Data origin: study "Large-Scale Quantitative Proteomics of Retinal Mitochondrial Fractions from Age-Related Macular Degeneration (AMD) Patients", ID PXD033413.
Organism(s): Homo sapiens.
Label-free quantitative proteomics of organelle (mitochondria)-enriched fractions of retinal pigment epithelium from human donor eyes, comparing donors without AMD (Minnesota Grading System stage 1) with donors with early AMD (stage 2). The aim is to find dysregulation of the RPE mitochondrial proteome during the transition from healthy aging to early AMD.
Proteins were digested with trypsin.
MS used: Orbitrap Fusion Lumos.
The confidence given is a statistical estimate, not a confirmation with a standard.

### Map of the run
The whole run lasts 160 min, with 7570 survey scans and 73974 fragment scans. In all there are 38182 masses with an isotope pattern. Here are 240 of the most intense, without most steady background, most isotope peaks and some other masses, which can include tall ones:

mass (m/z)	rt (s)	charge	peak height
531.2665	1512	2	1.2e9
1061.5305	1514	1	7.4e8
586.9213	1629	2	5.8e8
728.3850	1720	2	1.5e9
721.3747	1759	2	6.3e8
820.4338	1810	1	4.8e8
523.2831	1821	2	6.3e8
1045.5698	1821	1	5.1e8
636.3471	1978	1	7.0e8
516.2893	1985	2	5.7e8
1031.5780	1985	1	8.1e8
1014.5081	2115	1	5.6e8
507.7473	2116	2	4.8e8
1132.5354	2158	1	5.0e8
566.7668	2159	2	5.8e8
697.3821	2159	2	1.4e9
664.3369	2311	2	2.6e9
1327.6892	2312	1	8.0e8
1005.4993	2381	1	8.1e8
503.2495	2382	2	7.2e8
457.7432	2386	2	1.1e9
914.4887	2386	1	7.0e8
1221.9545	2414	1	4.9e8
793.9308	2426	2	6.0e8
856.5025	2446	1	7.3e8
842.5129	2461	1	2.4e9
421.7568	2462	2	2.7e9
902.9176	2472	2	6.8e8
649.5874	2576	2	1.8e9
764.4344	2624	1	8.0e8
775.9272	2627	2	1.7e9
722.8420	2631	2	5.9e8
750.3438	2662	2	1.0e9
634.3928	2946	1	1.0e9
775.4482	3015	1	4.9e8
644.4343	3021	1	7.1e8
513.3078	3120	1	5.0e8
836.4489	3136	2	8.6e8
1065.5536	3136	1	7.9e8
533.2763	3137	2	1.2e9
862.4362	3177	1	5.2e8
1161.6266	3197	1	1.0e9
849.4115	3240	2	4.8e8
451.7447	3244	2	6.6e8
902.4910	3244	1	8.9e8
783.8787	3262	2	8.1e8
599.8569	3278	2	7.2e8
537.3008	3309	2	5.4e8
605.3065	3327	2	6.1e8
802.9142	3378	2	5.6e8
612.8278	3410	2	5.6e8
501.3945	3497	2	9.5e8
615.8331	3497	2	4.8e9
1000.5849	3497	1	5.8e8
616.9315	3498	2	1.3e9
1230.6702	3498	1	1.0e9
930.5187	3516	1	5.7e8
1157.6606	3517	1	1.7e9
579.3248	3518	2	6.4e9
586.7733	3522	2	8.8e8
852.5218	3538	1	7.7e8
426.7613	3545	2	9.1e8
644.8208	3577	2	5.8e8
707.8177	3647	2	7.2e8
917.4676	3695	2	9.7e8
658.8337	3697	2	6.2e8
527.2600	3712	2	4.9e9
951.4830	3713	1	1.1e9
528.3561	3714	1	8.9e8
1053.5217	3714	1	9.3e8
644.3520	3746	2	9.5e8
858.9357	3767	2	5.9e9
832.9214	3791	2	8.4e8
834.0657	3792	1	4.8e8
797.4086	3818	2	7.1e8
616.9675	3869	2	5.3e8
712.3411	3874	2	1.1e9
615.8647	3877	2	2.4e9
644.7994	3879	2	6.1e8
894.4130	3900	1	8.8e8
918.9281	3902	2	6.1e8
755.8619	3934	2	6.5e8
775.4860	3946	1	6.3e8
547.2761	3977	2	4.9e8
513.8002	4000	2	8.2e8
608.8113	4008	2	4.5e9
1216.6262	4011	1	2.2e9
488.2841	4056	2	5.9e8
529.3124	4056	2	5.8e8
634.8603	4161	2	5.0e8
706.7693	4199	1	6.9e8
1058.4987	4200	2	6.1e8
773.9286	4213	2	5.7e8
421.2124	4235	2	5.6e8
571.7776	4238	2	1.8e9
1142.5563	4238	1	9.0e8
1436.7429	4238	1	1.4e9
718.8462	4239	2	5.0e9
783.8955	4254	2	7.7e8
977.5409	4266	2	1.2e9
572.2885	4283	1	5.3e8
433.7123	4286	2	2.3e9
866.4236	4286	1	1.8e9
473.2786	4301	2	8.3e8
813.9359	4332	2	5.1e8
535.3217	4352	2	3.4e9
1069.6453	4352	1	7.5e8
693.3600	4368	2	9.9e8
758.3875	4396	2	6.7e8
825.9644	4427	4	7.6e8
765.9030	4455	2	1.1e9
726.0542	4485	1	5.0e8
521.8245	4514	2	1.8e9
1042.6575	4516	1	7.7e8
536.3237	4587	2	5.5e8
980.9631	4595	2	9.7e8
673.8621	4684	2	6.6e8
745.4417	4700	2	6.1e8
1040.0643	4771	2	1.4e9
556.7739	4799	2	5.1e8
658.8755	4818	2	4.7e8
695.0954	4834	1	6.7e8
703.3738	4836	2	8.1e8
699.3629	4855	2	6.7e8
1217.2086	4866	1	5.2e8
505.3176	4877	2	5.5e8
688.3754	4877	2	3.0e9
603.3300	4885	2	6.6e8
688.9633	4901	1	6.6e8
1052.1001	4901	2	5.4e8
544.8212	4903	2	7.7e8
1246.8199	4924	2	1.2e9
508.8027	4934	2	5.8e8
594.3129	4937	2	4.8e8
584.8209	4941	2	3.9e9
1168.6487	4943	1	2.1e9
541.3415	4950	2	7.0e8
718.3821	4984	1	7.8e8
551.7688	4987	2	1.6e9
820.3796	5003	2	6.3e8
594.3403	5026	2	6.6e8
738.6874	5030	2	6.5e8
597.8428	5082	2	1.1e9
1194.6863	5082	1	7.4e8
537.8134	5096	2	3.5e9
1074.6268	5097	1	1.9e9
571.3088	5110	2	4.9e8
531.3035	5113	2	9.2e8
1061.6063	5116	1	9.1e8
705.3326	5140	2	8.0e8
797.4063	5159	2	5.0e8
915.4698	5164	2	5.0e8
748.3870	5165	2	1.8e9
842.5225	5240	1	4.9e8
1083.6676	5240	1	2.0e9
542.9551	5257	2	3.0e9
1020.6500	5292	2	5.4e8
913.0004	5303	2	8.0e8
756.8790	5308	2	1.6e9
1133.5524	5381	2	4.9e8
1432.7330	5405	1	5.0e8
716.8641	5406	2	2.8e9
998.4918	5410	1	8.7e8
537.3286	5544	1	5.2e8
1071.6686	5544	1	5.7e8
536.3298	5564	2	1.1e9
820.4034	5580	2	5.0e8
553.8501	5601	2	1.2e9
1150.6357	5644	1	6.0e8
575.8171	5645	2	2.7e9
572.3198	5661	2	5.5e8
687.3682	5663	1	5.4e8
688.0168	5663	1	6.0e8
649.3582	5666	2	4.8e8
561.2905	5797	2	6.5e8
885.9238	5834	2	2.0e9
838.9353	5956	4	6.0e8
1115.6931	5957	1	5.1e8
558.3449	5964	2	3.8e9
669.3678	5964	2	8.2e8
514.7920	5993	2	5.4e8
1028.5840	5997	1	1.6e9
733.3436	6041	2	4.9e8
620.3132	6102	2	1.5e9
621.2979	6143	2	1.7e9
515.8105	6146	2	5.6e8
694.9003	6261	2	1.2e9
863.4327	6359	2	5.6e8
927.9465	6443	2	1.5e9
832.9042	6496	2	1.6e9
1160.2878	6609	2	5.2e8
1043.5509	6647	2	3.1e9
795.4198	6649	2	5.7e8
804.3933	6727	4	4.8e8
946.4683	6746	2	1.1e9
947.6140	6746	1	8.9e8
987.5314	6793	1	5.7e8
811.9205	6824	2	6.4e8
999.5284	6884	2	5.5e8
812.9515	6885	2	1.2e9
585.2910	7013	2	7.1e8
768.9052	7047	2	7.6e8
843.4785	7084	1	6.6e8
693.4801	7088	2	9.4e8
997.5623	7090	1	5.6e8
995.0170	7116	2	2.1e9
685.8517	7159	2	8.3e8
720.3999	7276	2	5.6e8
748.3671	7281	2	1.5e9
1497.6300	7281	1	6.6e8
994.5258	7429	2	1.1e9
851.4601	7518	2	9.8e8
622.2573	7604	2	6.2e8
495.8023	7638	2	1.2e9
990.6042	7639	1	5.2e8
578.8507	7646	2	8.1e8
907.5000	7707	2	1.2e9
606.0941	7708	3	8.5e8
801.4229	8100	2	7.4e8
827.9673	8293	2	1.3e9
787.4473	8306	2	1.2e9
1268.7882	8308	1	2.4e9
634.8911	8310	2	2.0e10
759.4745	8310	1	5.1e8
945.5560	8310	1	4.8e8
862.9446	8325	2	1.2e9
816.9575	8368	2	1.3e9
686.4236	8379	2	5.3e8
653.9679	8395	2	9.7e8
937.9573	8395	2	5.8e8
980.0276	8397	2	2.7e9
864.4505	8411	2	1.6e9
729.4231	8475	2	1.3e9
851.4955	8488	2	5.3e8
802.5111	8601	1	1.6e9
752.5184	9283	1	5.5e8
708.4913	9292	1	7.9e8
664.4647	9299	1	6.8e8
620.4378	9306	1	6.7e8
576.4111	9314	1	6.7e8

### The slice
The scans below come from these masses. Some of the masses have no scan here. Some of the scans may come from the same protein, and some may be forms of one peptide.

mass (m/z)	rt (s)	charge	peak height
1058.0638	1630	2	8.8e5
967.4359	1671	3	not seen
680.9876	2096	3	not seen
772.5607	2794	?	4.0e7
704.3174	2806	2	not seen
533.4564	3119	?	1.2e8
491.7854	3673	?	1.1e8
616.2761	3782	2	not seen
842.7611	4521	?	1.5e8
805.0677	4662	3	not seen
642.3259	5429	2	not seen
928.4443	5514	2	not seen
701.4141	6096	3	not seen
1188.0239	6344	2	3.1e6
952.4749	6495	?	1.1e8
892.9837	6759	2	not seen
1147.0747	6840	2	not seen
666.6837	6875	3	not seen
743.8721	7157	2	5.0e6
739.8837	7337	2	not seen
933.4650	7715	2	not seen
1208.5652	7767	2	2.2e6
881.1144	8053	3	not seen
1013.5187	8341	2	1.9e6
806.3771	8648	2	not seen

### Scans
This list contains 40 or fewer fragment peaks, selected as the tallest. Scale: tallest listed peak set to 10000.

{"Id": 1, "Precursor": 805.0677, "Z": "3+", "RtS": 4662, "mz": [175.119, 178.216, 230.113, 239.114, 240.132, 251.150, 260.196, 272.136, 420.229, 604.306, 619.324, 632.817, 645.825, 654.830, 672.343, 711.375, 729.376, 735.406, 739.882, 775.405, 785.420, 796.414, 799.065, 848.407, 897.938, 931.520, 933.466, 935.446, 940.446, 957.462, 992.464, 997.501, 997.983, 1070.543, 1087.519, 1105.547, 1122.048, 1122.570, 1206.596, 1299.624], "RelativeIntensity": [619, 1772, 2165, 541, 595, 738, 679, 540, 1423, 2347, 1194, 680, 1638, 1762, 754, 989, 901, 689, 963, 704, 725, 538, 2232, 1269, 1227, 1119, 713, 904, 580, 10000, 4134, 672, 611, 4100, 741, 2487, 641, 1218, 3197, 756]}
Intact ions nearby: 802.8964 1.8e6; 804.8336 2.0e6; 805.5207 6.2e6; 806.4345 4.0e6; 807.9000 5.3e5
Rank 1: RDLALSEGDIHTLGC(+57.02)GVAQC(+57.02)LK, almost certain, 99%
Interpreted peaks:
int HT 239.114
int IH 251.150
y2 260.196
b2 272.136
y3 420.229
b11(2+) 604.306
y5 619.324
b12-H2O(2+) 645.825
b12(2+) 654.830
y12(2+) 672.343
b13(2+) 711.375
b14(2+) 739.882
y7 775.405
b7 785.420
prec-H2O(3+) 799.065
b16(2+) 848.407
b17(2+) 897.938
b18(2+) 933.466
y8 935.446
b9-NH3 940.446
b9 957.462
y9 992.464
b19(2+) 997.501
b10 1070.543
y10 1105.547
y11 1206.596

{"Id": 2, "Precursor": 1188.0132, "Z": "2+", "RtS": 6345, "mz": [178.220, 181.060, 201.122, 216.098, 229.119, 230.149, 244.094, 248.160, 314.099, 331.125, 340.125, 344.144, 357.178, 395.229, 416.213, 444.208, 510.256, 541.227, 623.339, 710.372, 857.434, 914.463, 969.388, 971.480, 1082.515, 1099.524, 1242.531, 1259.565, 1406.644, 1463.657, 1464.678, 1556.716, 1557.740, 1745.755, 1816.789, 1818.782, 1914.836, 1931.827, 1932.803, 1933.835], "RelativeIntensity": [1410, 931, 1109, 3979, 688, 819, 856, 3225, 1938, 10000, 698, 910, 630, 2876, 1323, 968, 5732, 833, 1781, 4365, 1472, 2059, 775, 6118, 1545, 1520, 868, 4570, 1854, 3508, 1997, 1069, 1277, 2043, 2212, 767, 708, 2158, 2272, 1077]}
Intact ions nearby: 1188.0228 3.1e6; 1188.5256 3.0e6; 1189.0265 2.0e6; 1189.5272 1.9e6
Rank 1: SQDIDAD(-18.01)GQGFC(+57.02)QGGFSIDFTK, highly likely, 85%
Interpreted peaks:
int SI 201.122
b2 216.098
int DI 229.119
y2-H2O 230.149
int QD 244.094
y2 248.160
b3-NH3 314.099
b3 331.125
int D(-18.01)GQG 340.125
int DID 344.144
int QDI 357.178
y3 395.229
a4 416.213
b4 444.208
y4 510.256
b5-H2O 541.227
y5 623.339
y6 710.372
y7 857.434
y8 914.463
b10 969.388
y9 971.480
y10-NH3 1082.515
y11 1259.565
y12 1406.644
y13 1463.657
y16 1745.755
y17 1816.789
y18 1931.827

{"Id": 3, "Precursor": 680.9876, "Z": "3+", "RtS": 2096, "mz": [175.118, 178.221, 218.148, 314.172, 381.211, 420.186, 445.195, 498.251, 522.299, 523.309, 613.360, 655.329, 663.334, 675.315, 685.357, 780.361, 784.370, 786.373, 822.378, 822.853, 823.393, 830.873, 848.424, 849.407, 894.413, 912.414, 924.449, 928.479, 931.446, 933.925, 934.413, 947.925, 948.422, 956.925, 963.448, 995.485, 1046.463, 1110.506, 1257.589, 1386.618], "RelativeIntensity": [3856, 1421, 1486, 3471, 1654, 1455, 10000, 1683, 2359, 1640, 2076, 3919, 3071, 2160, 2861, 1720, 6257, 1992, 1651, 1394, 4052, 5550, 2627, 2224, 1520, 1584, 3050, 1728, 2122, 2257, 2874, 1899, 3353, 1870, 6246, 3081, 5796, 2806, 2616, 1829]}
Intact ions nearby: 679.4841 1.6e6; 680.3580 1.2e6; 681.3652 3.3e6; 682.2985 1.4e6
Rank 1: RC(+57.02)QPIEFDATGNRDYAK, almost certain, 99%
Interpreted peaks:
y2 218.148
y3 381.211
b3 445.195
y9(2+) 498.251
b5 655.329
prec-NH3(3+) 675.315
b6 784.370
y7 823.393
b14(2+) 830.873
b15(2+) 912.414
y8 924.449
b7 931.446
y16-H2O(2+) 933.925
y16-NH3(2+) 934.413
b16(2+) 947.925
b16(2+) 13C 948.422
y9 995.485
b8 1046.463
y10 1110.506
y11 1257.589
y12 1386.618

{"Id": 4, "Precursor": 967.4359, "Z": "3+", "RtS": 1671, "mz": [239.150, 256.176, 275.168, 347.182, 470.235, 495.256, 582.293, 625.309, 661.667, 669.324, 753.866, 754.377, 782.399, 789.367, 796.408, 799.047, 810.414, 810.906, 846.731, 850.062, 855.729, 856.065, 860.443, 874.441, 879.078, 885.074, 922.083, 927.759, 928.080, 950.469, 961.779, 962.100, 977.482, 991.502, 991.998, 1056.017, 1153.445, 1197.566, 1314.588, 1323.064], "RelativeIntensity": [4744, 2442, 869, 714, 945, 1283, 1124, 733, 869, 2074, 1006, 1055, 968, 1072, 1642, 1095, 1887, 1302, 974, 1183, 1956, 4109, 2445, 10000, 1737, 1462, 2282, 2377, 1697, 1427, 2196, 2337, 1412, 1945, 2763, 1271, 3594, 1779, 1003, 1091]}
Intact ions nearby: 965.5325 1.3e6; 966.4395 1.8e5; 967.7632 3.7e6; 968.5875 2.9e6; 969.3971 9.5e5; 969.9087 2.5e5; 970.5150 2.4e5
Rank 1: VRPPQEEQEREQLQPHEN(-17.03)GEGNSET, less likely, 30% / VRPPQEEQEREQLQPHENGEGN(-17.03)SET, less likely, 5%
Too few site-determining ions to place the modification firmly.
Interpreted peaks, taking the likeliest candidate:
b2-NH3 239.150
b2 256.176
b10(2+) 625.309
b12(2+) 753.866
b13(2+) 810.414
b14(2+) 874.441
prec-NH3(3+) 961.779
b16(2+) 991.502
b16(2+) 13C 991.998
b17(2+) 1056.017
y11 1153.445
b20(2+) 1197.566
y23(2+) 1323.064

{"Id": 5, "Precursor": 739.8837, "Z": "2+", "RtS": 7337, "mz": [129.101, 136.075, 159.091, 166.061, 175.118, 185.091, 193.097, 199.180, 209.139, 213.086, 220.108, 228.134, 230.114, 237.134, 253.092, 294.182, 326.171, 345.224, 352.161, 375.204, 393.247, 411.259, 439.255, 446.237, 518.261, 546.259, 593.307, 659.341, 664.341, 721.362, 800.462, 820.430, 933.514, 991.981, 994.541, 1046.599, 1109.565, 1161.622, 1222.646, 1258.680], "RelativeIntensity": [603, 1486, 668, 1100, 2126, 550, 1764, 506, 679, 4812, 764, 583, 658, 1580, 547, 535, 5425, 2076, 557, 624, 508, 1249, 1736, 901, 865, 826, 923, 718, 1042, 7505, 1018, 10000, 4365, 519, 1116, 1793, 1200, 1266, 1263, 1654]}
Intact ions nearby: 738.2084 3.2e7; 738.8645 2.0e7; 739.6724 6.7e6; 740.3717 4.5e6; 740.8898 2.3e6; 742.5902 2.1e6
Rank 1: GYPDLIVGAFGVDR, almost certain, 99%
Interpreted peaks:
imm Y 136.075
y1 175.118
int PD-CO 185.091
a2 193.097
int PD 213.086
int VGA 228.134
int PDL 326.171
int VGAF 375.204
int PDLI 439.255
y4 446.237
a5 518.261
b5 546.259
y5 593.307
b6 659.341
y6 664.341
y7 721.362
y8 820.430
y9 933.514
y10 1046.599
y11 1161.622
y12 1258.680

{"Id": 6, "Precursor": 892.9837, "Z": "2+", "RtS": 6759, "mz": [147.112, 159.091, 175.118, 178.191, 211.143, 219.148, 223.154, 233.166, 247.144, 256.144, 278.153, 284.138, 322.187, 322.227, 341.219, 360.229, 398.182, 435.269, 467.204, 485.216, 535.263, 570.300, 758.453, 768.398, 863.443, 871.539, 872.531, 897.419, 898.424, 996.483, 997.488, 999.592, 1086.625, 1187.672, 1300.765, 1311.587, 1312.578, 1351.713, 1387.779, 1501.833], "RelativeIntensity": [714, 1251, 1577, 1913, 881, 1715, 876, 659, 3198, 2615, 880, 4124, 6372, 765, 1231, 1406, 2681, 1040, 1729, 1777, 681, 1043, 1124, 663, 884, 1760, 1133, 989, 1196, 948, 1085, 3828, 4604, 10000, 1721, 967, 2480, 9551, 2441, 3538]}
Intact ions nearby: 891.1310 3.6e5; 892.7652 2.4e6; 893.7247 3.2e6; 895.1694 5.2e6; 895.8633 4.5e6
Rank 1: PWNSITSGALTGAVLAAR, almost certain, 99%
Interpreted peaks:
imm W 159.091
y1 175.118
a2 256.144
b2 284.138
int GAVL 341.219
b3 398.182
b4-H2O 467.204
b4 485.216
y8 758.453
y9 871.539
b9-NH3 897.419
y11 999.592
y12 1086.625
y13 1187.672
y14 1300.765
y15 1387.779
y16 1501.833

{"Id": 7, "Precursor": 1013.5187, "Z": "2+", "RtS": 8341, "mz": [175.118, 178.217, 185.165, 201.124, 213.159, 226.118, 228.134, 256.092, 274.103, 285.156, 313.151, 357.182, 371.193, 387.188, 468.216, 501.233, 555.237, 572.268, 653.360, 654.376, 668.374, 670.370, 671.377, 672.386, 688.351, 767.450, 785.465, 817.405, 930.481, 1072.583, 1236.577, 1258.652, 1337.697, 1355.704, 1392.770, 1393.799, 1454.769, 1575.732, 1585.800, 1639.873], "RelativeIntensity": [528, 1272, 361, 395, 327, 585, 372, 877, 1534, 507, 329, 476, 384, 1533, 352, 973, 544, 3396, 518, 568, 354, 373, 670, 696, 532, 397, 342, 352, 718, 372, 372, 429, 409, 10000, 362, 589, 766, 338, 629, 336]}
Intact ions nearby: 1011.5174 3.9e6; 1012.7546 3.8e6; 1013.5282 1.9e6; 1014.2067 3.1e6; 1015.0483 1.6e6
Rank 1: (+27.99)-STGLNAVPSQILEGQWAAR, more likely than not, 75% / S(+27.99)TGLNAVPSQILEGQWAAR, less likely, 5%
Too few site-determining ions to place the modification firmly.
Interpreted peaks, taking the likeliest candidate:
y1 175.118
int LN 228.134
b3-H2O 256.092
b3 274.103
int GLN 285.156
int PSQ 313.151
b4 387.188
b5 501.233
b6-NH3 555.237
b6 572.268
y6 688.351
y7 817.405
y8 930.481
y11 1258.652
y12-H2O 1337.697
y12 1355.704
y13 1454.769
y15 1639.873

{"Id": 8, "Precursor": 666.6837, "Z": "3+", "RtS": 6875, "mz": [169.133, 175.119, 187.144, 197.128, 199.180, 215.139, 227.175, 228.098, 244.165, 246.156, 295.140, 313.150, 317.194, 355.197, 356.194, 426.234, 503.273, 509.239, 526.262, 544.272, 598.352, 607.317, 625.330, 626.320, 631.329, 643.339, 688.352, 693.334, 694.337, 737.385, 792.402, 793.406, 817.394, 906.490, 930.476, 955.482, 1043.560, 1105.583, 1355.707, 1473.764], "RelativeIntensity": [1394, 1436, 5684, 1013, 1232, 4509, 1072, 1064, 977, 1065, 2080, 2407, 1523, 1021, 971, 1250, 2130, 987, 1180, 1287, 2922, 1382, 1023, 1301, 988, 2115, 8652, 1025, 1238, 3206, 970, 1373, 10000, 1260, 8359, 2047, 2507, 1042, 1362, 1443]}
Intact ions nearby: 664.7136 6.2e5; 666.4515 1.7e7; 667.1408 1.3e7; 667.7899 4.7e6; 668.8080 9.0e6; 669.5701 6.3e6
Rank 1: STGLNAVPSQILEGQWAAR, almost certain, 99%
Interpreted peaks:
int VP-CO 169.133
y1 175.119
int VP 197.128
int IL-CO 199.180
int IL 227.175
b3-H2O 228.098
y2 246.156
int PSQ-H2O 295.140
int PSQ 313.150
y3 317.194
int AVPS 355.197
int GLNA 356.194
int PSQI 426.234
y4 503.273
b6-H2O 526.262
b6 544.272
b7-H2O 625.330
b7-NH3 626.320
y5 631.329
b7 643.339
y6 688.352
y7 817.394
y8 930.476
b10 955.482
y9 1043.560
y12 1355.707

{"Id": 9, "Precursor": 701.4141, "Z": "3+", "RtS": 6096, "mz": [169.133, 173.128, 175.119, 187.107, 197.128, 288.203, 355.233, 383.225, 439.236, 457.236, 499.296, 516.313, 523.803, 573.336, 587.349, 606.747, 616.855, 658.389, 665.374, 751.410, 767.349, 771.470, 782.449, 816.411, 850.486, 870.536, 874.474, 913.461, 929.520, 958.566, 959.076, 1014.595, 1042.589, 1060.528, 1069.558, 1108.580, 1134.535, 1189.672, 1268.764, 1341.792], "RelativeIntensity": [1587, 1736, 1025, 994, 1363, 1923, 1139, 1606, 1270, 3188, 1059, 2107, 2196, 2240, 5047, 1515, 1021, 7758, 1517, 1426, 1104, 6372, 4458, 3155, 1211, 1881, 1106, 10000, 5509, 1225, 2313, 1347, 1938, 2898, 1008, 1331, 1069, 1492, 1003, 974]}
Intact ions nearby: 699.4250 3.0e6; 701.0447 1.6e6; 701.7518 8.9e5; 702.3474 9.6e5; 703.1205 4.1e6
Rank 1: VSPVVSHKVDLAVLAAVEIR, almost certain, 99%
Interpreted peaks:
y1 175.119
b2 187.107
y2 288.203
a4 355.233
b4 383.225
y4 516.313
y5 587.349
b12(2+) 616.855
y6 658.389
y7 771.470
y8 870.536
y18(2+) 958.566
y18(2+) 13C 959.076
y12 1268.764
Likely also present: RTVAAPSVFIFPPSDEQLK, charge 3, m/z 701.38; its peaks: b5 499.296, b8 782.449, y7 816.411, y8 913.461, b9 929.520, y9 1060.528, b11 1189.672

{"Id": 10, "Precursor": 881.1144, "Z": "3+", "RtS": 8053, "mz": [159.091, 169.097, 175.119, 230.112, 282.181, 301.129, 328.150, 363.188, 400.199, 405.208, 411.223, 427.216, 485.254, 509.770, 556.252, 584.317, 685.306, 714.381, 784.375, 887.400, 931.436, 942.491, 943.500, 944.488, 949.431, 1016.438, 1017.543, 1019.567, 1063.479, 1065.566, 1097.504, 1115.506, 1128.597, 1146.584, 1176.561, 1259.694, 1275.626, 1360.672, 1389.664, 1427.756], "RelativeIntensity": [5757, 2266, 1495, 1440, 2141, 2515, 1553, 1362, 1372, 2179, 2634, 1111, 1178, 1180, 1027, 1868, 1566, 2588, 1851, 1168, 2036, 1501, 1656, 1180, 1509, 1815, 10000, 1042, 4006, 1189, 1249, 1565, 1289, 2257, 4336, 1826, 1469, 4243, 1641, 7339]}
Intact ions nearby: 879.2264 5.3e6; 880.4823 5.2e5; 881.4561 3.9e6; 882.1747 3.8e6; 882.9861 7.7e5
Rank 1: TTEPTEVEEVVPALEPTETLLSEK, highly likely, 90%
Interpreted peaks:
int PAL 282.181
int TEP 328.150
y3 363.188
int PALE 411.223
int PTEV 427.216
int PTEVEE 685.306
y13(2+) 714.381
b8 887.400
y17(2+) 942.491
b9 1016.438
y9 1017.543
b10-H2O 1097.504
b10 1115.506
y10 1146.584
y13 1427.756

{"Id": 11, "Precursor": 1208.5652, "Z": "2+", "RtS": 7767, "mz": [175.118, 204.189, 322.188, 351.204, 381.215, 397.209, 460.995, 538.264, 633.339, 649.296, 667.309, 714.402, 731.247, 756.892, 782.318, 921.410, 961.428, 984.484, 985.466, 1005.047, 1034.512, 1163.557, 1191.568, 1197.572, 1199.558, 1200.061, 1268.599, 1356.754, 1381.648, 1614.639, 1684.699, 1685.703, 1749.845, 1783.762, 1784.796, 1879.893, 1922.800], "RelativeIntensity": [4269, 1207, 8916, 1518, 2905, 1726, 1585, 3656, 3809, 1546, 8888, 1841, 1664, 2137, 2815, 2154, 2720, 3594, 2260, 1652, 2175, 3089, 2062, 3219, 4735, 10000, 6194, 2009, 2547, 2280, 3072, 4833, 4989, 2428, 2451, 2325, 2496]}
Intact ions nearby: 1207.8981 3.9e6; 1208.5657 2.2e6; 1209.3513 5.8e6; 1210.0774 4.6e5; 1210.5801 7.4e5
Rank 1: GGLMQC(+57.02)EELIAYLRDESEFR, highly likely, 90%
Interpreted peaks:
y1 175.118
y2 322.188
y4 538.264
y5-H2O 649.296
y5 667.309
y6 782.318
y7-NH3 921.410
y9-NH3 1197.572
prec-H2O(2+) 1199.558
prec-NH3(2+) 1200.061
y10-NH3 1268.599
y11-NH3 1381.648
b15 1749.845

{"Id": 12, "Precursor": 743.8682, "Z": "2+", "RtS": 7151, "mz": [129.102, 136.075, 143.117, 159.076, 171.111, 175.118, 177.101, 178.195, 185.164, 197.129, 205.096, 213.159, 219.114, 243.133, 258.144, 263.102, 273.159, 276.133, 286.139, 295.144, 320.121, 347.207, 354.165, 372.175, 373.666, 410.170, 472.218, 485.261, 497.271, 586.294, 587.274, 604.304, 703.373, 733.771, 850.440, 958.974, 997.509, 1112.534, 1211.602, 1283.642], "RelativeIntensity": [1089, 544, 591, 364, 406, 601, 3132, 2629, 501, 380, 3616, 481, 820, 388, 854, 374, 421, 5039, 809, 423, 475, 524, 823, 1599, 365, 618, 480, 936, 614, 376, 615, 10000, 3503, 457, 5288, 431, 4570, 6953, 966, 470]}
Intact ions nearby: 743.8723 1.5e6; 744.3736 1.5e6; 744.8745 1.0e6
Rank 1: GFAVDFFVPSASSR, almost certain, 99%
Interpreted peaks:
int AV-CO 143.117
int SA 159.076
int AV 171.111
y1 175.118
a2 177.101
int VP 197.129
b2 205.096
int FA 219.114
int DF 263.102
b3 276.133
int AVD 286.139
int FF 295.144
int DFF 410.170
b5-H2O 472.218
y6-H2O 586.294
y6-NH3 587.274
y6 604.304
y7 703.373
y8 850.440
y9 997.509
y10 1112.534
y11 1211.602

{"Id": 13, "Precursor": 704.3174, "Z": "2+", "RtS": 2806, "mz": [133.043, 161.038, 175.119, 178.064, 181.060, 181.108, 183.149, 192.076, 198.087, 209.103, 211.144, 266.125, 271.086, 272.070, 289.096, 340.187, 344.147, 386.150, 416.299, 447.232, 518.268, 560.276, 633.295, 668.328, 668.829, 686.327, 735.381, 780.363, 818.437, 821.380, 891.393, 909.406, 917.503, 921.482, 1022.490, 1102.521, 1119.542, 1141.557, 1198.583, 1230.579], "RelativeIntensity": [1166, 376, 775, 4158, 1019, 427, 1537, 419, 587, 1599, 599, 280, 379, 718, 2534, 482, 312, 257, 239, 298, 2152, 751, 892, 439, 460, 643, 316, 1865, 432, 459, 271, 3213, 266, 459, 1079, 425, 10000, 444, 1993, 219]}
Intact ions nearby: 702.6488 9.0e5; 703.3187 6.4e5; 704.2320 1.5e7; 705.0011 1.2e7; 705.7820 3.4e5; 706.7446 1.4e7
Rank 1: C(+57.02)QPIEFDATGNR, almost certain, 99%
Interpreted peaks:
a1 133.043
y1 175.119
int PI-CO 183.149
int PI 211.144
b2-H2O 271.086
b2-NH3 272.070
b2 289.096
int PIE 340.187
b3 386.150
y4 447.232
y5 518.268
y10(2+) 560.276
y6 633.295
y7 780.363
y8-H2O 891.393
y8 909.406
y9 1022.490
y10-NH3 1102.521
y10 1119.542
y11-NH3 1230.579

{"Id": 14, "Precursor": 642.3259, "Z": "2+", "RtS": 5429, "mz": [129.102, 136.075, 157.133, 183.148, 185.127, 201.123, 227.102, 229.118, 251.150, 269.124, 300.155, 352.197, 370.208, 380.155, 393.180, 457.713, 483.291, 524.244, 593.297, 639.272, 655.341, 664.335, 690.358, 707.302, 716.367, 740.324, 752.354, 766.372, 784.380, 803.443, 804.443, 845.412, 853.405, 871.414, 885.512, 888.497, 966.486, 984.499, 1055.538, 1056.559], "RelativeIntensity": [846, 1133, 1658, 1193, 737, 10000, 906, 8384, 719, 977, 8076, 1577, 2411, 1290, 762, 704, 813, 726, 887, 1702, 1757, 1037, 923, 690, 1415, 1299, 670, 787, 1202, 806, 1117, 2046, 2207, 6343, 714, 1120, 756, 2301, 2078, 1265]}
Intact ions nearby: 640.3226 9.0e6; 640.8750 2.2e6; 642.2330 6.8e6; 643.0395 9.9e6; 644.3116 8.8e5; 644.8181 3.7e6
Rank 1: DLALSEGDIHTL, almost certain, 99%
Interpreted peaks:
int LA-CO 157.133
int LA 185.127
a2 201.123
b2 229.118
int IH 251.150
b3 300.155
y3-H2O 352.197
y3 370.208
y4 483.291
y6 655.341
y7-H2O 766.372
y7 784.380
y8-H2O 853.405
y8 871.414
y9-H2O 966.486
y9 984.499
y10 1055.538

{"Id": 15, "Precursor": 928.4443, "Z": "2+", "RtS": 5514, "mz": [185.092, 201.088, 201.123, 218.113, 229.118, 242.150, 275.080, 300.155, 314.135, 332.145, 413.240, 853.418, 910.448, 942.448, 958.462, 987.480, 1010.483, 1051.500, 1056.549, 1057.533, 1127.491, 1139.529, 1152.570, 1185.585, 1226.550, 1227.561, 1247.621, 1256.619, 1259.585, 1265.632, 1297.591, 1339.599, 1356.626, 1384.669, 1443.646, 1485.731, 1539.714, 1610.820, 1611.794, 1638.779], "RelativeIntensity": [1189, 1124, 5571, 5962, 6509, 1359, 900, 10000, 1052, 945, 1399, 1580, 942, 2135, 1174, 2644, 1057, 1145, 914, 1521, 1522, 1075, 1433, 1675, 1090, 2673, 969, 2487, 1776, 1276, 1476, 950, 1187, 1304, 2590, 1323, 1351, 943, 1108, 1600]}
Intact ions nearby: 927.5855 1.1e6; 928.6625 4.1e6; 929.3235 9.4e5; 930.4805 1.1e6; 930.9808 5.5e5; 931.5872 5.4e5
Relative to scan 14, the neutral mass is about 572.24 Da heavier. Shared peaks include scan 14's b2 and b3. Moved by the same mass: scan 14's y3 to 942.448 (y9 here), y6 to 1227.561 (y12 here), y7 to 1356.626 (y13 here), y8 to 1443.646 (y14 here).
Rank 1: DLALSEGDIHTLGC(+57.02)GVAQ, almost certain, 99%
Interpreted peaks:
y2-NH3 201.088
a2 201.123
y2 218.113
b2 229.118
int GC(+57.02)G 275.080
b3 300.155
b4 413.240
y9 942.448
b10 1051.500
b11 1152.570
y12 1227.561
b12-H2O 1247.621
b12 1265.632
y13-NH3 1339.599
y13 1356.626
y14 1443.646
b15 1539.714
b16 1638.779

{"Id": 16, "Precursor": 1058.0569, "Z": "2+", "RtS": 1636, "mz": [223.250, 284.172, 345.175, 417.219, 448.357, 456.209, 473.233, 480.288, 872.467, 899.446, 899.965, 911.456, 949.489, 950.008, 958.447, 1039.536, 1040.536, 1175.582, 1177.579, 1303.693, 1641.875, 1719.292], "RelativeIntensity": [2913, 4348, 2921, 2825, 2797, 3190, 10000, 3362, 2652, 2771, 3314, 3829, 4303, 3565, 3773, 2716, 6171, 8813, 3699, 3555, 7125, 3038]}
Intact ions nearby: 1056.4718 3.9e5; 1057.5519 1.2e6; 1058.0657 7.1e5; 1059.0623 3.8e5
Rank 1: TDKQPLQKPSHC(+57.02)TIYVAK picked at isotope +1, highly likely, 90%
Interpreted peaks:
b3 345.175
b4-NH3 456.209
b4 473.233
b15(2+) 899.446
y10 1175.582
y14 1641.875

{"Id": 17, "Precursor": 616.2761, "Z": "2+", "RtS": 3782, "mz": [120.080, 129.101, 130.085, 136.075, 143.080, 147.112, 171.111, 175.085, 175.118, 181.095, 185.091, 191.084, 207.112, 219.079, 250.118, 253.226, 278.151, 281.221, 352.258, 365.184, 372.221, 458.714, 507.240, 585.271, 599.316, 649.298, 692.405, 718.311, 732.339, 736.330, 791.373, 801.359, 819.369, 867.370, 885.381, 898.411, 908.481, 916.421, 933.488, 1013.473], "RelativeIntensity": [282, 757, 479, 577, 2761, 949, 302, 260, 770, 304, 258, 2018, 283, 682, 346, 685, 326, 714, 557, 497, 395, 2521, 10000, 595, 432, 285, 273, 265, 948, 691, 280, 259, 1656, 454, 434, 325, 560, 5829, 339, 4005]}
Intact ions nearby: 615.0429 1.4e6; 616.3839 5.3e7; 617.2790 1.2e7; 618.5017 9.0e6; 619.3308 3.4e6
Rank 1: SMPPSFGYSMK, almost certain, 99%
Interpreted peaks:
imm F 120.080
y1-H2O 129.101
y1-NH3 130.085
imm Y 136.075
y1 147.112
int PS 185.091
a2 191.084
b2 219.079
y2 278.151
y3 365.184
y8(2+) 458.714
y9(2+) 507.240
y5 585.271
int PPSFGY 649.298
y6 732.339
y7-H2O 801.359
y7 819.369
b8 867.370
y8-H2O 898.411
y8 916.421
y9 1013.473

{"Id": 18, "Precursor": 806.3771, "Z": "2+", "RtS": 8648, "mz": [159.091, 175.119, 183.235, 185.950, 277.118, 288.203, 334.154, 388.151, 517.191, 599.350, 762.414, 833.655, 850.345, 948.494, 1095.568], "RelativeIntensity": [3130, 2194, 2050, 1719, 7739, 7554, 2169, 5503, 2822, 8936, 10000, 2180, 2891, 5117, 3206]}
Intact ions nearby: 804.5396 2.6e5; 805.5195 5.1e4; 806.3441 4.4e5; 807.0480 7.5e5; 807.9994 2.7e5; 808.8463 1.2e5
Rank 1: (-17.03)-QEFEFWYPVDLR, almost certain, 99%
Interpreted peaks:
imm W 159.091
y1 175.119
int EF 277.118
y2 288.203
int FW 334.154
b3 388.151
b4 517.191
y5 599.350
y6 762.414
b6 850.345
y7 948.494
y8 1095.568

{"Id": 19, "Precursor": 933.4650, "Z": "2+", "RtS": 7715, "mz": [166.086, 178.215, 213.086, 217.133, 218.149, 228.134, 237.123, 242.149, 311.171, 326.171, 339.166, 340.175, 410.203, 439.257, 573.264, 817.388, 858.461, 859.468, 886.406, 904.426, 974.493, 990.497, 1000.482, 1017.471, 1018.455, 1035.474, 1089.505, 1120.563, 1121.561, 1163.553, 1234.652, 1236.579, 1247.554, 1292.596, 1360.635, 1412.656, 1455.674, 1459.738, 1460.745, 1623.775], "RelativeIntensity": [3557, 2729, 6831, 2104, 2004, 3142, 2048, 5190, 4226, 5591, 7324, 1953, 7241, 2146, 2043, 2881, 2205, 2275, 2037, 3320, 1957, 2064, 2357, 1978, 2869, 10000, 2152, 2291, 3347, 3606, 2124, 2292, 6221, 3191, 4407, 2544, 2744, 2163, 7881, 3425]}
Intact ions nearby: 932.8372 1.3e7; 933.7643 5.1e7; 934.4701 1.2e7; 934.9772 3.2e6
Rank 1: GATDIDKNGYPDLIVGAF, highly likely, 90%
Interpreted peaks:
y1 166.086
int VGA 228.134
y2 237.123
int PDL 326.171
int PDLI 439.257
b10-H2O 1017.471
b10-NH3 1018.455
b10 1035.474
b12 1247.554
b13 1360.635

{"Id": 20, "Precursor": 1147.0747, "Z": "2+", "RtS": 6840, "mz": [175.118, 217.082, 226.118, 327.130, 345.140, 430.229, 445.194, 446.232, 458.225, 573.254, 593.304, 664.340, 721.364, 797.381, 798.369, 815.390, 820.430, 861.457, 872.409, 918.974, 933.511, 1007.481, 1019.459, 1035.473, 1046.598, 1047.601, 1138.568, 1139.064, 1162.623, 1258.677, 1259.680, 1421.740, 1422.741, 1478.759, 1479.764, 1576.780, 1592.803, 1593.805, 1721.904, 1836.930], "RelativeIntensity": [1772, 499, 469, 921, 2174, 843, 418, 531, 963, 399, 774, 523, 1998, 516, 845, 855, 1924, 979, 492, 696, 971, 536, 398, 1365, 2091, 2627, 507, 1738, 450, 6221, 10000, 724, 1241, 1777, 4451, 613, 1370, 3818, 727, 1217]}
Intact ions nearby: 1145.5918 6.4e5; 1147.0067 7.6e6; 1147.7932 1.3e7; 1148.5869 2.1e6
Against scan 19, the neutral mass is about 427.22 Da heavier. Recurring here: scan 19's b10. Moved by the same mass: that scan's y1 to 593.304 (y5 here), y2 to 664.340 (y6 here).
Rank 1: GATDIDKNGYPDLIVGAFGVDR, almost certain, 99%
Interpreted peaks:
y1 175.118
int TD 217.082
b4-H2O 327.130
b4 345.140
a5 430.229
int TDID 445.194
y4 446.232
b5 458.225
b6 573.254
y5 593.304
y6 664.340
y7 721.364
b8-H2O 797.381
b8-NH3 798.369
b8 815.390
y8 820.430
b9 872.409
y9 933.511
a10 1007.481
b10 1035.473
y10 1046.598
y10 13C 1047.601
prec-NH3(2+) 1138.568
y12 1258.677
y13 1421.740
y13 13C 1422.741
y14 1478.759
y15 1592.803

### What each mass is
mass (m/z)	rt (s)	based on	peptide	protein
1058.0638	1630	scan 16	TDKQPLQKPSHC(+57.02)TIYVAK picked at isotope +1	LARS1
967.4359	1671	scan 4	VRPPQEEQEREQLQPHEN(-17.03)GEGNSET (only a guess)	ITGAV, if the peptide is right
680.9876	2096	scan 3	RC(+57.02)QPIEFDATGNRDYAK	ITGAV
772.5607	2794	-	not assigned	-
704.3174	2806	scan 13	C(+57.02)QPIEFDATGNR	ITGAV
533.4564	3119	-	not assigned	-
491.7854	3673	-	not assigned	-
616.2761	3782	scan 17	SMPPSFGYSMK	ITGAV
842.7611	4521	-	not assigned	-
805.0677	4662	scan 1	RDLALSEGDIHTLGC(+57.02)GVAQC(+57.02)LK	ITGAV
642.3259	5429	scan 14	DLALSEGDIHTL	ITGAV
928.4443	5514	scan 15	DLALSEGDIHTLGC(+57.02)GVAQ	ITGAV
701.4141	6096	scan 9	VSPVVSHKVDLAVLAAVEIR	ITGAV
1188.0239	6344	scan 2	SQDIDAD(-18.01)GQGFC(+57.02)QGGFSIDFTK	ITGAV
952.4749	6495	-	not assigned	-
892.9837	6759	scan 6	PWNSITSGALTGAVLAAR	TIMM17B
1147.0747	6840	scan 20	GATDIDKNGYPDLIVGAFGVDR	ITGAV
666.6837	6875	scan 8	STGLNAVPSQILEGQWAAR	ITGAV
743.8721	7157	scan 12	GFAVDFFVPSASSR	ITGAV
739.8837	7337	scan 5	GYPDLIVGAFGVDR	ITGAV
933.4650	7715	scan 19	GATDIDKNGYPDLIVGAF	ITGAV
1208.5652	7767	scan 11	GGLMQC(+57.02)EELIAYLRDESEFR	ITGAV
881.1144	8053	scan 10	TTEPTEVEEVVPALEPTETLLSEK	BCL2L13
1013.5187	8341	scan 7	(+27.99)-STGLNAVPSQILEGQWAAR (site uncertain)	ITGAV
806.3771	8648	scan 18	(-17.03)-QEFEFWYPVDLR	LARS1

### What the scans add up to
- Scans 1, 2, 3, 5, 7, 8, 9, 11, 12, 13, 14, 15, 17, 19 and 20: 14 peptides of Integrin alpha-V (ITGAV, P06756). These scans cover residues 50-63, 96-112, 174-195, 410-461, 560-579, 756-775 and 890-911 of its 1048 residues. Scan 4 may belong here too.
- Scans 16 and 18: 2 peptides of Leucine--tRNA ligase, cytoplasmic (LARS1, Q9P2J5). These scans cover residues 660-671 and 925-942 of its 1176 residues.